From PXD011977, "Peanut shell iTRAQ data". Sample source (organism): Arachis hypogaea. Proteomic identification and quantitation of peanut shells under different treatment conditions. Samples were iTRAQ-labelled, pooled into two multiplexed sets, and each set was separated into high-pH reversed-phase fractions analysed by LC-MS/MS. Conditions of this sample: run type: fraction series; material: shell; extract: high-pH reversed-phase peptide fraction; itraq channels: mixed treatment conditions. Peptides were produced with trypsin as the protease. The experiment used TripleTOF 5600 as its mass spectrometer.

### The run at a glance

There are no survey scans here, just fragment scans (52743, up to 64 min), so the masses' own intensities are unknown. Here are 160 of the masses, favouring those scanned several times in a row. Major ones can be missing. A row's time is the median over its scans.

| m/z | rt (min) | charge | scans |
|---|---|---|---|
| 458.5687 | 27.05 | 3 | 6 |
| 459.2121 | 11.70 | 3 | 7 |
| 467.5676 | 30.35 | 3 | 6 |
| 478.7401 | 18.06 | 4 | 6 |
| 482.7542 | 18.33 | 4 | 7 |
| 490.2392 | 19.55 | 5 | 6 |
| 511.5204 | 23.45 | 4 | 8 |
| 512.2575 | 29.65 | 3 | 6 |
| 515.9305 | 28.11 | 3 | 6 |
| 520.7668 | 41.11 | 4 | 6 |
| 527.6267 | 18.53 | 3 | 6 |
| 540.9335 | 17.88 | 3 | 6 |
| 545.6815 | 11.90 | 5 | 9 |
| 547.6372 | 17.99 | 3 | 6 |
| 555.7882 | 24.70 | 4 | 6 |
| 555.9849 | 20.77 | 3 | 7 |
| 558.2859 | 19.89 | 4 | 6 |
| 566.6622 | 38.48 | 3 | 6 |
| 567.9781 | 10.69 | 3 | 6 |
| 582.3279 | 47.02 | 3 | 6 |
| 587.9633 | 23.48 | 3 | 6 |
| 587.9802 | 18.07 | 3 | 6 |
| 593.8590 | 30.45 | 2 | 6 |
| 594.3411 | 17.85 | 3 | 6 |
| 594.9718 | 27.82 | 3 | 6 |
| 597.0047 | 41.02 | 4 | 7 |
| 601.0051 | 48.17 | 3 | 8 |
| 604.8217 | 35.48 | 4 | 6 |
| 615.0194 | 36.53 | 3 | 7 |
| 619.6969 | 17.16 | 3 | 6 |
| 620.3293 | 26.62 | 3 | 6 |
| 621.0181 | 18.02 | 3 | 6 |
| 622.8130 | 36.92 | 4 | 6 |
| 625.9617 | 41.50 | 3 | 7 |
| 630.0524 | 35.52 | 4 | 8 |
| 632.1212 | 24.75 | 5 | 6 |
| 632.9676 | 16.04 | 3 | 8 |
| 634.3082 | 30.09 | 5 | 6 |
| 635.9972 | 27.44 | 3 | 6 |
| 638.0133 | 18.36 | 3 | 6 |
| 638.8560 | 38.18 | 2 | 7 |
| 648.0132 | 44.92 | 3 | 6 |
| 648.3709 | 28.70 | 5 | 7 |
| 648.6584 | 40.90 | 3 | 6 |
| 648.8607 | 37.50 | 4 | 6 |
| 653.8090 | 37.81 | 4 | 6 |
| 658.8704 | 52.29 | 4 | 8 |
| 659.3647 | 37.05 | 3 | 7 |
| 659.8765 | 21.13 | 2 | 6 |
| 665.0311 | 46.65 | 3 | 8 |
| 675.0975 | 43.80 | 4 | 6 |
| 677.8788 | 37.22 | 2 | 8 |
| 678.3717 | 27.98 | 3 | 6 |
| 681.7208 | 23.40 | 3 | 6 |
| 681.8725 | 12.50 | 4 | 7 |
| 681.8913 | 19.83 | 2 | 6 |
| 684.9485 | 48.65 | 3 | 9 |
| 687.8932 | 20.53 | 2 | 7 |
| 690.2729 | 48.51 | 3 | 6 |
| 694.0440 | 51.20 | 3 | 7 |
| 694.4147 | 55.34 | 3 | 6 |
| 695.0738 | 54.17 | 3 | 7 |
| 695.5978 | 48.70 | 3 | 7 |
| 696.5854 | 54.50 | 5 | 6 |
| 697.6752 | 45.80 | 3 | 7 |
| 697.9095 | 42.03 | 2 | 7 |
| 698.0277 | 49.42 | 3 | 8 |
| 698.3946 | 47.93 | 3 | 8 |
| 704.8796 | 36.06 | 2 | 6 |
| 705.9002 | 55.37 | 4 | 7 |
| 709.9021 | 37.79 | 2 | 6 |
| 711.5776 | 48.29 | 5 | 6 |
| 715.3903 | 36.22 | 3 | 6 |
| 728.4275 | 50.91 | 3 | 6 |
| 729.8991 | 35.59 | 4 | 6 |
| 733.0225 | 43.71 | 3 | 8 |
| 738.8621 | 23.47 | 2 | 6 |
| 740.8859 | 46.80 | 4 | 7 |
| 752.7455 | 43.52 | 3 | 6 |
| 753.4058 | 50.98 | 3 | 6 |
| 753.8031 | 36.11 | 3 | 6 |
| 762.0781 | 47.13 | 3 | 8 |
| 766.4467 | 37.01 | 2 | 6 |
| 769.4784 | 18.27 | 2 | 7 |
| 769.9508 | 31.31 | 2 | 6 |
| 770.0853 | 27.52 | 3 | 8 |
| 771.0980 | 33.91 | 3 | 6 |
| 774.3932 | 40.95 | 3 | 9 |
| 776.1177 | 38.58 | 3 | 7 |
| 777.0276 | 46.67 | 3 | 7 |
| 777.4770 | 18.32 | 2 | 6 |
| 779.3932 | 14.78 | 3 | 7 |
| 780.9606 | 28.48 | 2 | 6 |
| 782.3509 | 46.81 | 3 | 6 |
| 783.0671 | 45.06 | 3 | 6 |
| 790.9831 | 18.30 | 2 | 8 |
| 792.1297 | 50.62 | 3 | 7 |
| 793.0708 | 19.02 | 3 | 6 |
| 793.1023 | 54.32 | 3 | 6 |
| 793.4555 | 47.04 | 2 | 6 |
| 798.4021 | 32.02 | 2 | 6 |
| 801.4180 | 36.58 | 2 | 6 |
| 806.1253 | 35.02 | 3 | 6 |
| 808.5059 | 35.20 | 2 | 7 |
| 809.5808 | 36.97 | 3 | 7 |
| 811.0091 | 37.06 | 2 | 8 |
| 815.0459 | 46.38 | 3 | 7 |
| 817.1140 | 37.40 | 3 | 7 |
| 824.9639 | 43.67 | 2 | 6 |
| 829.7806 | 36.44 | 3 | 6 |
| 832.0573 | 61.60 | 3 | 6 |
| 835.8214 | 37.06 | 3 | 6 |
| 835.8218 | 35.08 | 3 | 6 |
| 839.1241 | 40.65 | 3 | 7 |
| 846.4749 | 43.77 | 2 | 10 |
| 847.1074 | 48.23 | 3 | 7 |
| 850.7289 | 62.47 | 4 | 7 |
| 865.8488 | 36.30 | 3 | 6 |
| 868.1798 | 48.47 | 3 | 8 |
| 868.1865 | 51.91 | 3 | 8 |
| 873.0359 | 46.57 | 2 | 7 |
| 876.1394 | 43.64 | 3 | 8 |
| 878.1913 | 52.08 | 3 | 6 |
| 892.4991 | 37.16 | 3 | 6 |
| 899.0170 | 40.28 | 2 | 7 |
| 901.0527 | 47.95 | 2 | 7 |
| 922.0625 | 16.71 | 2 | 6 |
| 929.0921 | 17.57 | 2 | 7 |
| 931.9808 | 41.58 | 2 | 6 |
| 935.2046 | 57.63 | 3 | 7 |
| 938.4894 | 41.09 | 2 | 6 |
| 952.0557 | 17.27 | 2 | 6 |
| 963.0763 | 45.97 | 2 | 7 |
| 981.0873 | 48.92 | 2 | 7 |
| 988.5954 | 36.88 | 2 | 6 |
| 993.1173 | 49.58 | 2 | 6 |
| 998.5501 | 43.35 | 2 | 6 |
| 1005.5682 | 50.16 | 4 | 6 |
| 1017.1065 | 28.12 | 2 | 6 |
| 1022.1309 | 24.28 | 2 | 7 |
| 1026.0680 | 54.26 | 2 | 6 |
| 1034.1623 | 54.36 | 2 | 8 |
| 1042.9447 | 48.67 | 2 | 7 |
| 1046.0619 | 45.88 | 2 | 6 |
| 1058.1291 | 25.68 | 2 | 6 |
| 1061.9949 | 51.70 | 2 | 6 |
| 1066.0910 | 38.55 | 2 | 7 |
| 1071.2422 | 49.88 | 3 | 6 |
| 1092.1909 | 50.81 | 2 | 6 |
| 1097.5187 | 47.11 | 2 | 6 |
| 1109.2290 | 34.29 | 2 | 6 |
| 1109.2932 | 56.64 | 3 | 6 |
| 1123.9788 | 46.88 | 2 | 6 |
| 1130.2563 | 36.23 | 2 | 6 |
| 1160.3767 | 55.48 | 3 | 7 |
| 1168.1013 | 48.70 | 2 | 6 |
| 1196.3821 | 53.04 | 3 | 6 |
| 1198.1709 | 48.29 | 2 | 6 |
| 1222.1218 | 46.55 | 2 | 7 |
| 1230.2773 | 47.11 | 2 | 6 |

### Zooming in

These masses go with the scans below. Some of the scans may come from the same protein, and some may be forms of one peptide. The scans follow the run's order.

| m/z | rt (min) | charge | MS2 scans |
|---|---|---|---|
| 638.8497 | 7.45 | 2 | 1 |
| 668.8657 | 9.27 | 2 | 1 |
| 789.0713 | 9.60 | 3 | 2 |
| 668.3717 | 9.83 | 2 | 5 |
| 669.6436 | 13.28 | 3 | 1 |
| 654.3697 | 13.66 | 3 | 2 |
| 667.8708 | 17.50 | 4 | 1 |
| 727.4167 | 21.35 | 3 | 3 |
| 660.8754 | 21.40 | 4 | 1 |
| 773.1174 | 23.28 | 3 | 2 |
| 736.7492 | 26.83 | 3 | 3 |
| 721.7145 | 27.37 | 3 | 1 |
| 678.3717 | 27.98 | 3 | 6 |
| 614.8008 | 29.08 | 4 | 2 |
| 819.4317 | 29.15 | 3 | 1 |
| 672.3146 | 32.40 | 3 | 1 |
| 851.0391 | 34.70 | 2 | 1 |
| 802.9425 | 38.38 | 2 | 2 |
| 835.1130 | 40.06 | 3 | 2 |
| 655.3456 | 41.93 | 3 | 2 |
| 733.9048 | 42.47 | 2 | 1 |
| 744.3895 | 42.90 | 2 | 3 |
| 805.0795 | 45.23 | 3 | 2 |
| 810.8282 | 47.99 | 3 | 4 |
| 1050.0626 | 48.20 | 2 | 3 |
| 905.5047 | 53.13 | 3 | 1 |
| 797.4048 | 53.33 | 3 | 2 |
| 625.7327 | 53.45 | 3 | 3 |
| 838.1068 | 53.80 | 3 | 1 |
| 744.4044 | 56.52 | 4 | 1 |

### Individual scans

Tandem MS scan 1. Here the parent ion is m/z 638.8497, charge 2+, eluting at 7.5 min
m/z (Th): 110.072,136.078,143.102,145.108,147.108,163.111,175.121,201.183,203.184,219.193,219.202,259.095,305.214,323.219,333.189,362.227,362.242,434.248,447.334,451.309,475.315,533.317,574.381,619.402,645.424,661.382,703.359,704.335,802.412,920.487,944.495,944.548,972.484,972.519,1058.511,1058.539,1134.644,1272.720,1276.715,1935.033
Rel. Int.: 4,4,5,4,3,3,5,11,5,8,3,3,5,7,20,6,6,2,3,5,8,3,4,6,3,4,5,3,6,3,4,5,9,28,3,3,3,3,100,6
What each peak is:
175.121: y1
305.214: intact tag
333.189: y3
475.315: b2
574.381: b3
645.424: b4
802.412: y8
944.548: b7
1276.715: precursor
Possible identities:
- (+304.21)-GLVASPDGTR | 99%

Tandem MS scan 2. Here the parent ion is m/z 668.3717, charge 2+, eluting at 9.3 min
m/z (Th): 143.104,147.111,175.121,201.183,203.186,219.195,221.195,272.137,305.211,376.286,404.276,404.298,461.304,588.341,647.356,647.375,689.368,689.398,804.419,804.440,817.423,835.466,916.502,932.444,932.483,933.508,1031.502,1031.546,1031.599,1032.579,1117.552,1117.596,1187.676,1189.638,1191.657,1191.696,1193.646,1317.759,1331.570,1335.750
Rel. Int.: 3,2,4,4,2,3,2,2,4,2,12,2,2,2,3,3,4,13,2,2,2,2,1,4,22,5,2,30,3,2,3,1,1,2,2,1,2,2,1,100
What each peak is:
175.121: y1
272.137: y2-NH3
305.211: intact tag
376.286: a1
404.276: b1
461.304: b2
588.341: y5
647.375: b4
689.398: y6
804.419: y7
817.423: b6-H2O
916.502: b7-H2O
932.483: y9
1335.750: precursor
Possible identities:
- (+304.21)-VGADTSVINR | 99%

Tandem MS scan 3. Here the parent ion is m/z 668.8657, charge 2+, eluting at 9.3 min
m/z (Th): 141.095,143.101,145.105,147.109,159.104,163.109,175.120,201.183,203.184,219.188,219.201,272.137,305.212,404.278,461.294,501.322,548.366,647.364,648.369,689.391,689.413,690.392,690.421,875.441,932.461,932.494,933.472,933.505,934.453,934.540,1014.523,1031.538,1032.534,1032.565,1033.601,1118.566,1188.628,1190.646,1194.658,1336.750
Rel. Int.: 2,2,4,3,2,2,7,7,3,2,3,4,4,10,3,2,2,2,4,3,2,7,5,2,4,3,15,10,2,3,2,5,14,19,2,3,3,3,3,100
What each peak is:
175.120: y1
272.137: y2-NH3
305.212: intact tag
404.278: b1
461.294: b2
501.322: y4
647.364: b4
648.369: b4 iso1
689.391: y6
690.392: y6 iso1
875.441: y8
932.494: y9
933.505: y9 iso1
Possible identities:
- (+304.21)-VGADTSVINR picked at isotope +1 | 45%

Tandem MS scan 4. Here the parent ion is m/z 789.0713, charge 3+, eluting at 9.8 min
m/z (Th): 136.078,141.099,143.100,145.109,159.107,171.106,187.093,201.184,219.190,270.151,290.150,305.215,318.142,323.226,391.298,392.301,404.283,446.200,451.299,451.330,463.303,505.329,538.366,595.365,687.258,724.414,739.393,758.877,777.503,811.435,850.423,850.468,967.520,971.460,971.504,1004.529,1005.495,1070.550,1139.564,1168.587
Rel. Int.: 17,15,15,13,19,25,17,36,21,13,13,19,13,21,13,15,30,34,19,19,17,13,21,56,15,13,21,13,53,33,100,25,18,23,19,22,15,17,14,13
What each peak is:
136.078: imm. Y
305.215: intact tag
318.142: int PGY
404.283: b1
446.200: int QPGY
505.329: b2
595.365: y3
724.414: y4
811.435: y5
850.423: b5
971.460: y6
1004.529: b7
1070.550: y7
Possible identities:
- (+304.21)-VTC(+57.02)GQPGYQVC(+57.02)SEGSK(+304.21) | 99%

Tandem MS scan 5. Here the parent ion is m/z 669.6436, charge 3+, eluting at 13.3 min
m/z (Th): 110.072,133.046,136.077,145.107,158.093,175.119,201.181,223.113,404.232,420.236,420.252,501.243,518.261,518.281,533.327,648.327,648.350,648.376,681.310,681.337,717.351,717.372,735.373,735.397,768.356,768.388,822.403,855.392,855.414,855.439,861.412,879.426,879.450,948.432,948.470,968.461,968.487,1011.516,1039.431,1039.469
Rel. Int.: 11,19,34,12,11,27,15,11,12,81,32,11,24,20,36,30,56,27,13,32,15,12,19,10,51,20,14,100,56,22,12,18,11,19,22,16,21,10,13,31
What each peak is:
136.077: imm. Y
158.093: y1-NH3
175.119: y1
404.232: y4
420.236: b1
501.243: y5-NH3
518.261: y5
533.327: b2
648.350: b3
681.337: y6
717.372: b4-H2O
735.373: b4
768.356: y7
822.403: b5
855.392: y8
861.412: b6-H2O
879.426: b6
968.487: y9
1039.469: b7
Possible identities:
- (+304.21)-DLDSSGC(+57.02)LSSYNSAAR | 99%

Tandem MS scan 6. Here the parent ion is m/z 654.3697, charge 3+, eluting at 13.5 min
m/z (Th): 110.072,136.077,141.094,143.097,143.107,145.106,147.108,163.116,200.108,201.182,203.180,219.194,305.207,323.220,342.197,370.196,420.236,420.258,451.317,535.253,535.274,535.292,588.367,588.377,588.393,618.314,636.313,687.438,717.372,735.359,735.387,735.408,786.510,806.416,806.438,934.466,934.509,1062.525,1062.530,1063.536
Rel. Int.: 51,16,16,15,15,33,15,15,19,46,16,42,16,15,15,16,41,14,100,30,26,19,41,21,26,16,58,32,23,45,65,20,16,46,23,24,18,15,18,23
What each peak is:
110.072: imm. H
420.236: b1
451.317: y1
535.274: b2
588.377: y2
618.314: b3-H2O
636.313: b3
687.438: y3
717.372: b4-H2O
735.387: b4
786.510: y4
806.416: b5
934.466: b6
1062.530: b7
1063.536: b7 iso1
Possible identities:
- (+304.21)-DDTVAQQIVVHK(+304.21) | 99%

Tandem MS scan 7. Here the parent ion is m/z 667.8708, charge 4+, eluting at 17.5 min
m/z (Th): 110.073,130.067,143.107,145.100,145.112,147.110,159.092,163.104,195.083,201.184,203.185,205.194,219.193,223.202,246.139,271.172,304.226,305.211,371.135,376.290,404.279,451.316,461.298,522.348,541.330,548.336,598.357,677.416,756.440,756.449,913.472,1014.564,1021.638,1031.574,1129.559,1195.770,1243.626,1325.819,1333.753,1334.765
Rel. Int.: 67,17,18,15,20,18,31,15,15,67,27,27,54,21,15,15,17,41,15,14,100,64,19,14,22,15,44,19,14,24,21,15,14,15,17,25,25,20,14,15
What each peak is:
110.073: imm. H
159.092: imm. W
271.172: b2^2
305.211: intact tag
404.279: b1
451.316: y1
598.357: b3
913.472: b5
1129.559: b7
1325.819: y6
Possible identities:
- (+304.21)-VHGWETDNVEEIAK(+304.21)K(+304.21) picked at isotope +1 | 75%
- (+304.21)-VHGWETDN(+0.98)VEEIAK(+304.21)K(+304.21) | 20%

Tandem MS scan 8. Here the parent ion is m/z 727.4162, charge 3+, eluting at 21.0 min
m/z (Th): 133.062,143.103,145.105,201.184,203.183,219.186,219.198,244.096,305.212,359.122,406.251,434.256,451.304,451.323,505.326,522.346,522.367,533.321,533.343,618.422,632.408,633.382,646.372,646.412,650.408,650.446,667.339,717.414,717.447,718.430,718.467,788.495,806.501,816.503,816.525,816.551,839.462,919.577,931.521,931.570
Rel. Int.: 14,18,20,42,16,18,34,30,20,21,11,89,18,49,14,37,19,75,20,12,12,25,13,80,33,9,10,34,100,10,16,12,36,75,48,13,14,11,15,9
What each peak is:
305.212: intact tag
434.256: b1
451.323: y1
505.326: a2
522.346: y2
533.321: b2
618.422: a3
633.382: y3-NH3
646.412: b3
650.408: y3
717.447: b4
806.501: y5
816.503: b5
919.577: y6
Possible identities:
- (+304.21)-EVIAVN(+0.98)QDSLGVQAK(+304.21) | 75%
- (+304.21)-EVIAVNQDSLGVQAK(+304.21) picked at isotope +1 | 20%

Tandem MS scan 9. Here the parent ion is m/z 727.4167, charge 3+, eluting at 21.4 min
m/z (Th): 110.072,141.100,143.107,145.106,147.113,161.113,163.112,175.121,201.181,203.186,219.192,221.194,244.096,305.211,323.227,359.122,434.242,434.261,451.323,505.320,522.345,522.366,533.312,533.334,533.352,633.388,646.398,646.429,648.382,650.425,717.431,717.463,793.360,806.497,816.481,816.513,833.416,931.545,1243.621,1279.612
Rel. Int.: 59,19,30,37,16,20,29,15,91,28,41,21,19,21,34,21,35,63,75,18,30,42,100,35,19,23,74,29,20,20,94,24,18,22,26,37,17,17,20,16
What each peak is:
359.122: int N(+0.98)QD
434.261: b1
451.323: y1
505.320: a2
522.345: y2
533.334: b2
633.388: y3-NH3
646.398: b3
650.425: y3
717.431: b4
806.497: y5
816.513: b5
931.545: b6
Possible identities:
- (+304.21)-EVIAVN(+0.98)QDSLGVQAK(+304.21) | 90%

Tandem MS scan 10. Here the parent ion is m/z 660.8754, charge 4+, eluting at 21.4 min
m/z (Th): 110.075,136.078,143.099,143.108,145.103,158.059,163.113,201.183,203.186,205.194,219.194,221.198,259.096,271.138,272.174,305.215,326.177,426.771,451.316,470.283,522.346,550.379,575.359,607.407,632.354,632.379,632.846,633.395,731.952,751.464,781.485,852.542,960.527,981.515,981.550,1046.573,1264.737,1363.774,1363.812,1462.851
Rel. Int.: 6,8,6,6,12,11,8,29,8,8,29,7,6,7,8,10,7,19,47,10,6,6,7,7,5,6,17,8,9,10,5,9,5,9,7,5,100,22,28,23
What each peak is:
305.215: intact tag
426.771: b2^2
451.316: y1
470.283: b3^2
550.379: y2
575.359: b5^2
607.407: y3
731.952: b8^2
751.464: y5
781.485: b9^2
852.542: b2
1264.737: b6
1363.812: b7
1462.851: b8
Possible identities:
- (+304.21)-K(+304.21)DSPLDVVVVNDSGGVK(+304.21) | 99%

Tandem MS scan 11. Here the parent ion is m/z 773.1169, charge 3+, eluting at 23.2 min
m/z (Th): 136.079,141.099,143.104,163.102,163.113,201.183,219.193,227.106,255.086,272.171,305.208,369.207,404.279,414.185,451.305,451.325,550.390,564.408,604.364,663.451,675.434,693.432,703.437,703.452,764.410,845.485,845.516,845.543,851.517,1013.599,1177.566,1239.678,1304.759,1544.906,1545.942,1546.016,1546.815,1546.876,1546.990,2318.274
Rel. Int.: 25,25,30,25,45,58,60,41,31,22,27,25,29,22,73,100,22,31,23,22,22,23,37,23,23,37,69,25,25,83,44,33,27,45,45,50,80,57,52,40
What each peak is:
404.279: b1
451.325: y1
564.408: y2
604.364: b3
675.434: y3-H2O
693.432: y3
703.437: b4
845.516: b6
851.517: y5
1013.599: b8
1239.678: b10
1304.759: y9
Possible identities:
- (+304.21)-VEAVAAPAPEINSAEIK(+304.21) | 99%

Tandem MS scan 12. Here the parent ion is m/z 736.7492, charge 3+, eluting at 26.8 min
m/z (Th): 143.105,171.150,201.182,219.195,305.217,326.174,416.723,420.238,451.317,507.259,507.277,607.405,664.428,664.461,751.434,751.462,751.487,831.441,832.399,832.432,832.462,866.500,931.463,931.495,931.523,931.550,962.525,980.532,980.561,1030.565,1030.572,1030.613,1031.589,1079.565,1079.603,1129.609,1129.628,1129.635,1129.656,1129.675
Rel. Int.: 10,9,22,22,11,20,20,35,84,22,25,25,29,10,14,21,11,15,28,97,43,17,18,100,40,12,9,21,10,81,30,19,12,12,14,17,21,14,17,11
Against scan 10, the neutral mass is about 432.25 Da lighter. The peaks in common include that scan's y1, y3 and y5.
What each peak is:
420.238: b1
451.317: y1
507.277: b2
607.405: y3
664.428: y4
751.462: y5
832.432: b5
866.500: y6
931.495: b6
962.525: y7-H2O
980.532: y7
1030.572: b7
1079.603: y8
1129.635: b8
Possible identities:
- (+304.21)-DSPLDVVVVNDSGGVK(+304.21) | 99%

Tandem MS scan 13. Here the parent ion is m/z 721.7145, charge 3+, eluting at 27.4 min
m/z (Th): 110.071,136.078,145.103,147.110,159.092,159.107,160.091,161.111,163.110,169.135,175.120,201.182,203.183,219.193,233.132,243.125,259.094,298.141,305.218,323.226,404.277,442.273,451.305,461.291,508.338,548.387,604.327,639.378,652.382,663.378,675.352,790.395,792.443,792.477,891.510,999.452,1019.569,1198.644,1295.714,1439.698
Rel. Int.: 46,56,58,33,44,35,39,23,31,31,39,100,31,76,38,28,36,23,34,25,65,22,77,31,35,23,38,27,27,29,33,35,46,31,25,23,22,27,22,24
What each peak is:
136.078: imm. Y
404.277: b1
451.305: y1
461.291: b2
508.338: y2
639.378: y3
792.443: b5
891.510: b6
Possible identities:
- (+304.21)-VGPYAVEDM(+15.99)IEMGK(+304.21) | 85%

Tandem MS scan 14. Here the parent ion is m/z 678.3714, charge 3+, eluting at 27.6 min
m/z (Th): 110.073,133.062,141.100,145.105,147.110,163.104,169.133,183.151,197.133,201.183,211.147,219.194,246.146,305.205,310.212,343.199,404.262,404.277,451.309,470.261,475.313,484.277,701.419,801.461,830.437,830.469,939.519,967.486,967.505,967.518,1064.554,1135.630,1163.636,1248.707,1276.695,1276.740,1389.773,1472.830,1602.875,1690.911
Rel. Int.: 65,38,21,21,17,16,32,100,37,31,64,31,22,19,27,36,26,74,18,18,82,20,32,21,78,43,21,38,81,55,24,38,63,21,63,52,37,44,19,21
What each peak is:
110.073: imm. H
133.062: y1
183.151: int PL-CO
211.147: int PL
246.146: y2
310.212: int PVL
343.199: y3
404.277: b1
475.313: b2
701.419: b4
801.461: b12-H2O^2
830.469: b5
939.519: a6
967.518: b6
1064.554: b7
1163.636: b8
1276.740: b9
1472.830: b11-H2O
1690.911: b13
Possible identities:
- (+304.21)-VAPEEHPVLLTEAPLN | 99%

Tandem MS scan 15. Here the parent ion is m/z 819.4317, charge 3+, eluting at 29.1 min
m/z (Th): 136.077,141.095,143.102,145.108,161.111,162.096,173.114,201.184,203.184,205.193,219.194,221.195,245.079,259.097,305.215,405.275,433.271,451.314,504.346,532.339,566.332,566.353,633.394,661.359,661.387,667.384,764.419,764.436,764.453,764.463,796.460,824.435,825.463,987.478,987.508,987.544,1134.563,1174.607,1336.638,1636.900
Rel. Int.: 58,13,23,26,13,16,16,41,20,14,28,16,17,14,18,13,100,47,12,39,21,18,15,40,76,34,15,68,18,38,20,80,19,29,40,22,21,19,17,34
What each peak is:
136.077: imm. Y
245.079: int DE
305.215: intact tag
405.275: a1
433.271: b1
451.314: y1
504.346: a2
532.339: b2
566.353: y2
633.394: a3
661.387: b3
667.384: y3
764.453: y4
824.435: b4
987.508: b5
1134.563: b6
1336.638: b8
Possible identities:
- (+304.21)-QVEYYFSDENLPTDK(+304.21) | 99%

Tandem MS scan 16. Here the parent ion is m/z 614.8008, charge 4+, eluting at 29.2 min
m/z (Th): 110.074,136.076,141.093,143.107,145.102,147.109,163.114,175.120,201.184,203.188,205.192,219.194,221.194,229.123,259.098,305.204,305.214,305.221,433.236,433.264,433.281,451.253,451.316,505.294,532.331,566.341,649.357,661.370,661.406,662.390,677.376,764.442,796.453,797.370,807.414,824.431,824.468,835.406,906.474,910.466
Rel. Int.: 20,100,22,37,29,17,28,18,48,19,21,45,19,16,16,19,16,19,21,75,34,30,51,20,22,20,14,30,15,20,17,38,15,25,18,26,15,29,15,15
Same neutral mass as scan 15, at another charge and at about the same time. The peaks in common include scan 15's b1, b2, b4, y1, y2 and y4.
What each peak is:
136.076: imm. Y
433.264: b1
451.316: y1
532.331: b2
566.341: y2
661.370: b3
764.442: y4
807.414: b4-NH3
824.431: b4
Possible identities:
- (+304.21)-QVEYYFSDENLPTDK(+304.21) | 99%

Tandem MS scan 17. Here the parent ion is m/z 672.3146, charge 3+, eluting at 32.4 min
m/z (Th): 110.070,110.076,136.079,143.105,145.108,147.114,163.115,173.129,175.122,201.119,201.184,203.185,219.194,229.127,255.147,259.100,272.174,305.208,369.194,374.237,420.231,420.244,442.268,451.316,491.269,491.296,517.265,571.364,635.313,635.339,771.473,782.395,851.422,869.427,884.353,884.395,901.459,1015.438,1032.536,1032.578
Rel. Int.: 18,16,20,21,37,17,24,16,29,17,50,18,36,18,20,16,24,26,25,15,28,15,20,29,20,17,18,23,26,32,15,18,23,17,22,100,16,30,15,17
What each peak is:
369.194: y3-NH3
420.244: b1
491.269: b2
517.265: y4
884.395: b5
901.459: y8
1015.438: b6
Possible identities:
- (+304.21)-DAYDDMVLDGVMPNR | 90%

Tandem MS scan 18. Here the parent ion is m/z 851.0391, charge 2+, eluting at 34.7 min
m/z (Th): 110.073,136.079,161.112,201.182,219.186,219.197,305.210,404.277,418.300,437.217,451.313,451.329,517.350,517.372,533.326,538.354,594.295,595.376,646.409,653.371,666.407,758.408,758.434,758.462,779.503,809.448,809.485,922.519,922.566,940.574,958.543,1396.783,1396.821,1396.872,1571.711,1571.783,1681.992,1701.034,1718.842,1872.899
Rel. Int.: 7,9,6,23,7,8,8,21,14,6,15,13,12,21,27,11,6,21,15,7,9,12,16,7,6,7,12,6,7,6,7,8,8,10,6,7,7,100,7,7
What each peak is:
136.079: imm. Y
418.300: b1
451.313: y1
533.326: b2
646.409: b3
666.407: y3
779.503: y4
809.485: b4
922.566: b5
Possible identities:
- (+304.21)-LDLYLLSQK(+304.21) | 99%

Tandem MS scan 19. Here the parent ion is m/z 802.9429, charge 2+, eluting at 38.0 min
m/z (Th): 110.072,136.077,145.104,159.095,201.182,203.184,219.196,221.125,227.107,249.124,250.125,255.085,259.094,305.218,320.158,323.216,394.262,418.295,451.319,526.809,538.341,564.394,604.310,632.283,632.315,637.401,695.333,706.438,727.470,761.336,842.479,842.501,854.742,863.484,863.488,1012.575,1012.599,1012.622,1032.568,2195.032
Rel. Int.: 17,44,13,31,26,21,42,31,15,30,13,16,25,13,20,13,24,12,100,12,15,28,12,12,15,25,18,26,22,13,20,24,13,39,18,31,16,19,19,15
What each peak is:
136.077: imm. Y
221.125: a2
249.124: b2
320.158: b3
451.319: y1
564.394: y2
632.283: b6-H2O
727.470: y3
842.501: y4
1012.599: y6
Possible identities:
- TFASWGIDYLK(+304.21) | 99%

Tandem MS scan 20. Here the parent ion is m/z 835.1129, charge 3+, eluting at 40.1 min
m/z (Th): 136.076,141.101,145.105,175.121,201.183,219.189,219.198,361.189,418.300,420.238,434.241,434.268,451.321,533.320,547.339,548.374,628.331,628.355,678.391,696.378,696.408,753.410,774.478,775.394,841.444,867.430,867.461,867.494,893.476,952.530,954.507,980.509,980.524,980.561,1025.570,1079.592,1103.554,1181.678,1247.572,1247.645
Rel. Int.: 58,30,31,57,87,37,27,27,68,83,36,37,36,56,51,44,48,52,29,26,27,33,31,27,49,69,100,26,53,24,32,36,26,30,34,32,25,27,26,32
What each peak is:
136.076: imm. Y
175.121: y1
361.189: y3
420.238: b1
533.320: b2
628.331: y6
696.378: b3
753.410: b4
775.394: y7
867.430: y17-NH3^2
867.461: b5
952.530: a6
980.524: b6
1079.592: b7
Possible identities:
- (+304.21)-DLYGNIVLSGGSTM(+15.99)FPGIADR | 99%

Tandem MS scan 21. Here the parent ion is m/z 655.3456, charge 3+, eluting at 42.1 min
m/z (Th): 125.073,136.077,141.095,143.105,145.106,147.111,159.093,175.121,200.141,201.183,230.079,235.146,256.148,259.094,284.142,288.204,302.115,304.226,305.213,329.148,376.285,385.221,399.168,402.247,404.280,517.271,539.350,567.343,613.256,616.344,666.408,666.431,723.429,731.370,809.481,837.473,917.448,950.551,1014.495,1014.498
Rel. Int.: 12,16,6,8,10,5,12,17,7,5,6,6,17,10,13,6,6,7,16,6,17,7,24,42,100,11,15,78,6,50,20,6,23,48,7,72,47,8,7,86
What each peak is:
136.077: imm. Y
159.093: imm. W
175.121: y1
288.204: y2
302.115: int WD
305.213: intact tag
376.285: a1
385.221: y3-NH3
399.168: int PWD
402.247: y3
404.280: b1
517.271: y4
539.350: a2
567.343: b2
616.344: y5
666.408: b3
723.429: b4
731.370: y6
809.481: a5
837.473: b5
917.448: y7
950.551: b6
1014.498: y8
Possible identities:
- (+304.21)-VYVGNLPWDVDNIR | 99%

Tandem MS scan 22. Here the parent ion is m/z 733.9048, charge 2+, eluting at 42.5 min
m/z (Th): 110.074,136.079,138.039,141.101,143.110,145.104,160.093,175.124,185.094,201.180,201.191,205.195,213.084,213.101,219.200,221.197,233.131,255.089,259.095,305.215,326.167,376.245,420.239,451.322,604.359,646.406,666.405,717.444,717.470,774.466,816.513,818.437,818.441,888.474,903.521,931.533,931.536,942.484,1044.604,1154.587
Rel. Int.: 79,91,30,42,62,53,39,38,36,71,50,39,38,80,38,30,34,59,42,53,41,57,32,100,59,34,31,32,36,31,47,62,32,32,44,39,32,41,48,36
What each peak is:
136.079: imm. Y
213.101: y2
376.245: b1
604.359: b3
717.444: b4
816.513: b5
Possible identities:
- (+304.21)-ALDLVYQFHG | 99%

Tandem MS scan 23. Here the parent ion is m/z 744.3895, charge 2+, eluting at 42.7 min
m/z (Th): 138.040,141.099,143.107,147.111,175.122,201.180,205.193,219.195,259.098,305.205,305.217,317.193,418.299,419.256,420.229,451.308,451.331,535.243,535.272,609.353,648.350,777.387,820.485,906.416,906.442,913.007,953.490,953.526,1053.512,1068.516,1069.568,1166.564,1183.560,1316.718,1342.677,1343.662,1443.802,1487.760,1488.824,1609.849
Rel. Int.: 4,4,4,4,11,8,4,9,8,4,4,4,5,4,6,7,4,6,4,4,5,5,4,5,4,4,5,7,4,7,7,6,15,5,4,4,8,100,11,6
What each peak is:
175.122: y1
305.217: intact tag
535.272: b2
648.350: b3
777.387: b4
906.442: b5
953.526: y7
1053.512: b6
1068.516: y8
Possible identities:
- (+304.21)-DDIEEFIFR | 90%

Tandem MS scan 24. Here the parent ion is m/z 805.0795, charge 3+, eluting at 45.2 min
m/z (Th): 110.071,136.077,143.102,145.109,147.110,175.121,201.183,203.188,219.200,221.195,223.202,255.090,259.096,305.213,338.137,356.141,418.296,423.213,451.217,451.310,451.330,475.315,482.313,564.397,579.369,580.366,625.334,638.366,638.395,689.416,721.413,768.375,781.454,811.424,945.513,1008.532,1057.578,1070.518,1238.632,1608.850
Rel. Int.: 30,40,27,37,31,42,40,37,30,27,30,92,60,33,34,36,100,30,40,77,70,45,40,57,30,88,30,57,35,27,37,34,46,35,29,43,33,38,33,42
What each peak is:
110.071: imm. H
136.077: imm. Y
175.121: y1
305.213: intact tag
418.296: b1
475.315: b2
625.334: y5
721.413: b4-H2O
811.424: y6
Possible identities:
- (+304.21)-LGYTFVNIDDC(+57.02)WAELHR | 90%

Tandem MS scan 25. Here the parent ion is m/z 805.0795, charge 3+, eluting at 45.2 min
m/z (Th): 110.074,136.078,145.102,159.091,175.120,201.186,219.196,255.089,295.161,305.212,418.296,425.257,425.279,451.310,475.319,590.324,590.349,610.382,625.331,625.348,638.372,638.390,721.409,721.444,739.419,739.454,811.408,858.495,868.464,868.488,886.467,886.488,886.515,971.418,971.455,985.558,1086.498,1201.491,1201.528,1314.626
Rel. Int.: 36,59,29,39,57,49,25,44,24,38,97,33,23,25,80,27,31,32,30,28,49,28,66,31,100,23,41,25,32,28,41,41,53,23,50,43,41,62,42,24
Same precursor as scan 24 and at about the same time. Recurring here: scan 24's b1, b2, y1, y5 and y6.
What each peak is:
136.078: imm. Y
159.091: imm. W
175.120: y1
305.212: intact tag
418.296: b1
425.257: y3
475.319: b2
610.382: a3
625.348: y5
638.390: b3
721.409: b4-H2O
739.419: b4
811.408: y6
858.495: a5
868.488: b5-H2O
886.488: b5
971.455: y7
985.558: b6
1086.498: y8
1201.491: y9
Possible identities:
- (+304.21)-LGYTFVNIDDC(+57.02)WAELHR | 99%

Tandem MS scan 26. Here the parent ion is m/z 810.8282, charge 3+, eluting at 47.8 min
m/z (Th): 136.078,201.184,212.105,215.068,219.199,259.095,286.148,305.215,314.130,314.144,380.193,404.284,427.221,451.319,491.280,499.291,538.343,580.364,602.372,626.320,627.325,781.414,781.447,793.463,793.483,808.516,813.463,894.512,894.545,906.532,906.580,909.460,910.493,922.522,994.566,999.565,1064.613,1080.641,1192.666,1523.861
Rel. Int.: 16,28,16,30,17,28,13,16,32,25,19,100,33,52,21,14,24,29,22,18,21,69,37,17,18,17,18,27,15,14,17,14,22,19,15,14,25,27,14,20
What each peak is:
404.284: b1
451.319: y1
580.364: y2
602.372: b3
793.463: y4
813.463: b5
894.545: b6-H2O
906.532: y14-NH3^2
999.565: b7
1080.641: b8-H2O
Possible identities:
- (+304.21)-VPTPNVSVVDLVINVEK(+304.21) | 85%

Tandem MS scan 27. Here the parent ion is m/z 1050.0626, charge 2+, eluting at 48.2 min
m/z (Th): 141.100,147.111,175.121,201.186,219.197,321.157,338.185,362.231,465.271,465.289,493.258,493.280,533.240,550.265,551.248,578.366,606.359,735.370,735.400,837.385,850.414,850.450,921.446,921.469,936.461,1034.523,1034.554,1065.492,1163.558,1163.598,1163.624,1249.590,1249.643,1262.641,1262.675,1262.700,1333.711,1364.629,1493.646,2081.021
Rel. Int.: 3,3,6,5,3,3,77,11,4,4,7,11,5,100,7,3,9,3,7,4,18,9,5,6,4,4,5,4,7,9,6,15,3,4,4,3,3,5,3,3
What each peak is: -
Possible identities: none found

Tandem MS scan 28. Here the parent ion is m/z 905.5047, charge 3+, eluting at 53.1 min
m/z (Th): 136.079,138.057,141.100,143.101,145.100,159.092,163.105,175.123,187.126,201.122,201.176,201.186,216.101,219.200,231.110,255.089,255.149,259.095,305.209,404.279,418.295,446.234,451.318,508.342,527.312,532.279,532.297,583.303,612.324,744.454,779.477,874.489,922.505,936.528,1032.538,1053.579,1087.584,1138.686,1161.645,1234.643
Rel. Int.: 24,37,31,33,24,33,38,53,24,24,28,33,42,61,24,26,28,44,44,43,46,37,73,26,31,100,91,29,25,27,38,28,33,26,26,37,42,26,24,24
What each peak is:
159.092: imm. W
404.279: b1
451.318: y1
508.342: y2
1161.645: b7
Possible identities:
- (+304.21)-VAQWMLQVPGATSYIGSIGK(+304.21) | 45%
- (+304.21)-LEHNTK(+304.21)YYYEVGTGK(+304.21) | 10%

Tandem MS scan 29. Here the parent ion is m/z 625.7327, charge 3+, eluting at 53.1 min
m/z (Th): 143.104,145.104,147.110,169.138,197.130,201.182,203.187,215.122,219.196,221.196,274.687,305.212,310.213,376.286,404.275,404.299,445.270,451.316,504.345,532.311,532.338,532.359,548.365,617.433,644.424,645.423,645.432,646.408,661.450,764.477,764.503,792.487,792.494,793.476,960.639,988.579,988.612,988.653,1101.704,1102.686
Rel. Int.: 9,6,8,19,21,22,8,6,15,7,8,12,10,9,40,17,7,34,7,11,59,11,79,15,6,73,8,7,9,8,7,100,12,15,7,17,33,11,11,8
What each peak is:
197.130: int PV
274.687: y2^2
305.212: intact tag
310.213: int PVI
376.286: a1
404.275: b1
451.316: y1
504.345: a2
532.338: b2
548.365: y2
617.433: a3
644.424: y3-NH3
645.423: b3
661.450: y3
792.494: b4
988.612: b6
1101.704: b7
Possible identities:
- (+304.21)-VQLFPVILLPK(+304.21) | 99%

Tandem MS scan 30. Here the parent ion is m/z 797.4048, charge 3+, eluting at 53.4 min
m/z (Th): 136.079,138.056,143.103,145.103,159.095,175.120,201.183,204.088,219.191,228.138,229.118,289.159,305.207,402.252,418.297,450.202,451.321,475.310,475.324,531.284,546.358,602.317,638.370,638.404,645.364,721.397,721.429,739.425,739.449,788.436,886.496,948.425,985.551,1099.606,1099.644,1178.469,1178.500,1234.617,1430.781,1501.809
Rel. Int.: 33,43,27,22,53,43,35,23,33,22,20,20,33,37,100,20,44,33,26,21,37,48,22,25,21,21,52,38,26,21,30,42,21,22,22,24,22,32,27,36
What each peak is:
159.095: imm. W
175.120: y1
229.118: int ID
289.159: y2
402.252: y3
418.297: b1
475.324: b2
531.284: y4
602.317: y5
638.370: b3
721.429: b4-H2O
739.425: b4
886.496: b5
948.425: y7
985.551: b6
1099.606: b7
1178.500: y9
Possible identities:
- (+304.21)-LGYTFVNIDDC(+57.02)WAELNR | 99%

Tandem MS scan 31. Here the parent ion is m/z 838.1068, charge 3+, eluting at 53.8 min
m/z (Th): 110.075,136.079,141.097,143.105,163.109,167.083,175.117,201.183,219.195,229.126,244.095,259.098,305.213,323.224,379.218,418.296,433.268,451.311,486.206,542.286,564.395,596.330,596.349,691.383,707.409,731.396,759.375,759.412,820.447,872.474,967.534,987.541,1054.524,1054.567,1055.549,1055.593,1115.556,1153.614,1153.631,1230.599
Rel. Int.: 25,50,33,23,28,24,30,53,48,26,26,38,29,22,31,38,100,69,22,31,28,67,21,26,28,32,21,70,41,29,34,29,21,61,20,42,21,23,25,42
What each peak is:
175.117: y1
305.213: intact tag
433.268: b1
596.330: b2
731.396: a3
820.447: y7
872.474: b4
967.534: y8
1054.567: y9
1115.556: b7
1153.631: y10
1230.599: b8
Possible identities:
- (+304.21)-QYYLDGADEVSFLNITGFR | 99%

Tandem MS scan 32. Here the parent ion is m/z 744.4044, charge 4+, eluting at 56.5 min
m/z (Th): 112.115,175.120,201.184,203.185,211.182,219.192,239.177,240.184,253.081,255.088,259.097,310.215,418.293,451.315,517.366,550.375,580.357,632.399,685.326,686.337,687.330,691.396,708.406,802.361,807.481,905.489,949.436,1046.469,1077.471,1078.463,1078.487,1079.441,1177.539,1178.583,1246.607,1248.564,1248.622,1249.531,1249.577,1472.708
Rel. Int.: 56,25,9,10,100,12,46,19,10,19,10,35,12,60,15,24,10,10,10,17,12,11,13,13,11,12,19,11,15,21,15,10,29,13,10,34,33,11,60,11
What each peak is:
418.293: b1
451.315: y1
517.366: b2
580.357: y2
632.399: b3
691.396: y3-NH3
708.406: y3
807.481: y4
905.489: b6
Possible identities:
- (+304.21)-LVDTN(+0.98)GAGDAFVGGFLSQLVQEK(+304.21) | 85%

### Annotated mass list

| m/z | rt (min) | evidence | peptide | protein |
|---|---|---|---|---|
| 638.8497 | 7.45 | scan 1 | (+304.21)-GLVASPDGTR | Porphobilinogen deaminase, chloroplastic (A0A445D6W1) |
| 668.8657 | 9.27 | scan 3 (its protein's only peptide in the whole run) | (+304.21)-VGADTSVINR picked at isotope +1 (only a guess) | Pectinesterase (A0A445D7V0), if the peptide is right (rests on one peptide) |
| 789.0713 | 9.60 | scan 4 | (+304.21)-VTC(+57.02)GQPGYQVC(+57.02)SEGSK(+304.21) | GDSL esterase/lipase (A0A445CN60) |
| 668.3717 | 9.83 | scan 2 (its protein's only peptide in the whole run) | (+304.21)-VGADTSVINR | Pectinesterase (A0A445D7V0) (rests on one peptide) |
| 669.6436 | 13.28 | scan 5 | (+304.21)-DLDSSGC(+57.02)LSSYNSAAR | GDSL esterase/lipase (A0A445CN60) |
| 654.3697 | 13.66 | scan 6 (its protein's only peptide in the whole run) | (+304.21)-DDTVAQQIVVHK(+304.21) | PFK (rests on one peptide) |
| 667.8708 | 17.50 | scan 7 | (+304.21)-VHGWETDNVEEIAK(+304.21)K(+304.21) picked at isotope +1 (uncertain) | Adenosine kinase (A0A445E7D6) |
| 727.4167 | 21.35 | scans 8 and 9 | (+304.21)-EVIAVN(+0.98)QDSLGVQAK(+304.21) | Alpha-galactosidase (A0A445DEB0) |
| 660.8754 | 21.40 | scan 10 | (+304.21)-K(+304.21)DSPLDVVVVNDSGGVK(+304.21) | Glyceraldehyde-3-phosphate dehydrogenase (A0A445CD15) |
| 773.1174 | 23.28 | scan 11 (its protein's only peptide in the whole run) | (+304.21)-VEAVAAPAPEINSAEIK(+304.21) | Rhodanese domain-containing protein (A0A445CPC8) (rests on one peptide) |
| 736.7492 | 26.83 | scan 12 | (+304.21)-DSPLDVVVVNDSGGVK(+304.21) | Glyceraldehyde-3-phosphate dehydrogenase (A0A445CD15) |
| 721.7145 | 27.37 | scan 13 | (+304.21)-VGPYAVEDM(+15.99)IEMGK(+304.21) | Porphobilinogen deaminase, chloroplastic (A0A445D6W1) |
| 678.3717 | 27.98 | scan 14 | (+304.21)-VAPEEHPVLLTEAPLN | Actin (A0A445B5F8) |
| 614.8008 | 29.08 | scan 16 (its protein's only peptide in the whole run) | (+304.21)-QVEYYFSDENLPTDK(+304.21) | La-related protein 6A (A0A445BCG4) (rests on one peptide) |
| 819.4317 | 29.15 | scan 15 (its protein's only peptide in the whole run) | (+304.21)-QVEYYFSDENLPTDK(+304.21) | La-related protein 6A (A0A445BCG4) (rests on one peptide) |
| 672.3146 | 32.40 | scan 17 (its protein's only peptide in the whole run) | (+304.21)-DAYDDMVLDGVMPNR | Uncharacterized protein (A0A445B242) (rests on one peptide) |
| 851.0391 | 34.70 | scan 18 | (+304.21)-LDLYLLSQK(+304.21) | Dihydrolipoamide acetyltransferase component of pyruvate dehydrogenase complex (A0A6B9VDK1) |
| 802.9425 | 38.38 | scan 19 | TFASWGIDYLK(+304.21) | Alpha-galactosidase (A0A445DEB0) |
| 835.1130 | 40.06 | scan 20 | (+304.21)-DLYGNIVLSGGSTM(+15.99)FPGIADR | Actin (A0A445B5F8) |
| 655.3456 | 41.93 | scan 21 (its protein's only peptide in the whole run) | (+304.21)-VYVGNLPWDVDNIR | RRM domain-containing protein (A0A445AT93) (rests on one peptide) |
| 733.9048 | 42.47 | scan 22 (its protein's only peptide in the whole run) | (+304.21)-ALDLVYQFHG | Uncharacterized protein (A0A444ZM09) (rests on one peptide) |
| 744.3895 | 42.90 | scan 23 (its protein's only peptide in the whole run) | (+304.21)-DDIEEFIFR | TLDc domain-containing protein (A0A445CQS7) (rests on one peptide) |
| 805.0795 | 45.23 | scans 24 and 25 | (+304.21)-LGYTFVNIDDC(+57.02)WAELHR | Alpha-galactosidase (A0A445DEB0) |
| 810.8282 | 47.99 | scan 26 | (+304.21)-VPTPNVSVVDLVINVEK(+304.21) | Glyceraldehyde-3-phosphate dehydrogenase (A0A445CD15) |
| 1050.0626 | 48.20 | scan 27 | unassigned | - |
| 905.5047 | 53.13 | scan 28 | (+304.21)-VAQWMLQVPGATSYIGSIGK(+304.21) (only a guess) | a variant or close relative of Adenosine kinase (A0A445E7D6), if the peptide is right |
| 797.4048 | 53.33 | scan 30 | (+304.21)-LGYTFVNIDDC(+57.02)WAELNR | a variant or close relative of Alpha-galactosidase (A0A445DEB0) |
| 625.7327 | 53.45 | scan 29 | (+304.21)-VQLFPVILLPK(+304.21) | Adenosine kinase (A0A445E7D6) |
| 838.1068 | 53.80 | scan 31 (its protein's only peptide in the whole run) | (+304.21)-QYYLDGADEVSFLNITGFR | Imidazole glycerol phosphate synthase hisHF (A0A445C3F2) (rests on one peptide) |
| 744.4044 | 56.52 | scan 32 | (+304.21)-LVDTN(+0.98)GAGDAFVGGFLSQLVQEK(+304.21) | Adenosine kinase (A0A445E7D6) |

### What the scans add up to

- Scans 1 and 13: 2 peptides of Porphobilinogen deaminase, chloroplastic (Ahy_A05g024754, A0A445D6W1). These scans cover residues 378-387 and 394-407 of its 424 residues.
- Scans 4 and 5: 2 peptides of GDSL esterase/lipase (Ahy_A06g027294, A0A445CN60). These scans cover residues 243-258 and 322-337 of its 376 residues.
- Scans 7, 29 and 32: 3 peptides of Adenosine kinase (Ahy_A02g005504, A0A445E7D6). These scans cover residues 232-246, 277-287 and 290-312 of its 343 residues. Scan 28 may belong here too.
- Scans 8, 9, 19, 24, 25 and 30: 4 peptides of Alpha-galactosidase (Ahy_A04g018690, A0A445DEB0) or of its close relatives.
- Scans 10, 12 and 26: 3 peptides of Glyceraldehyde-3-phosphate dehydrogenase (Ahy_A07g034900, A0A445CD15). These scans cover residues 108-124 and 321-337 of its 452 residues.
- Scans 14 and 20: 2 peptides of Actin (Ahy_A10g048551, A0A445B5F8). These scans cover residues 98-113 and 294-314 of its 783 residues.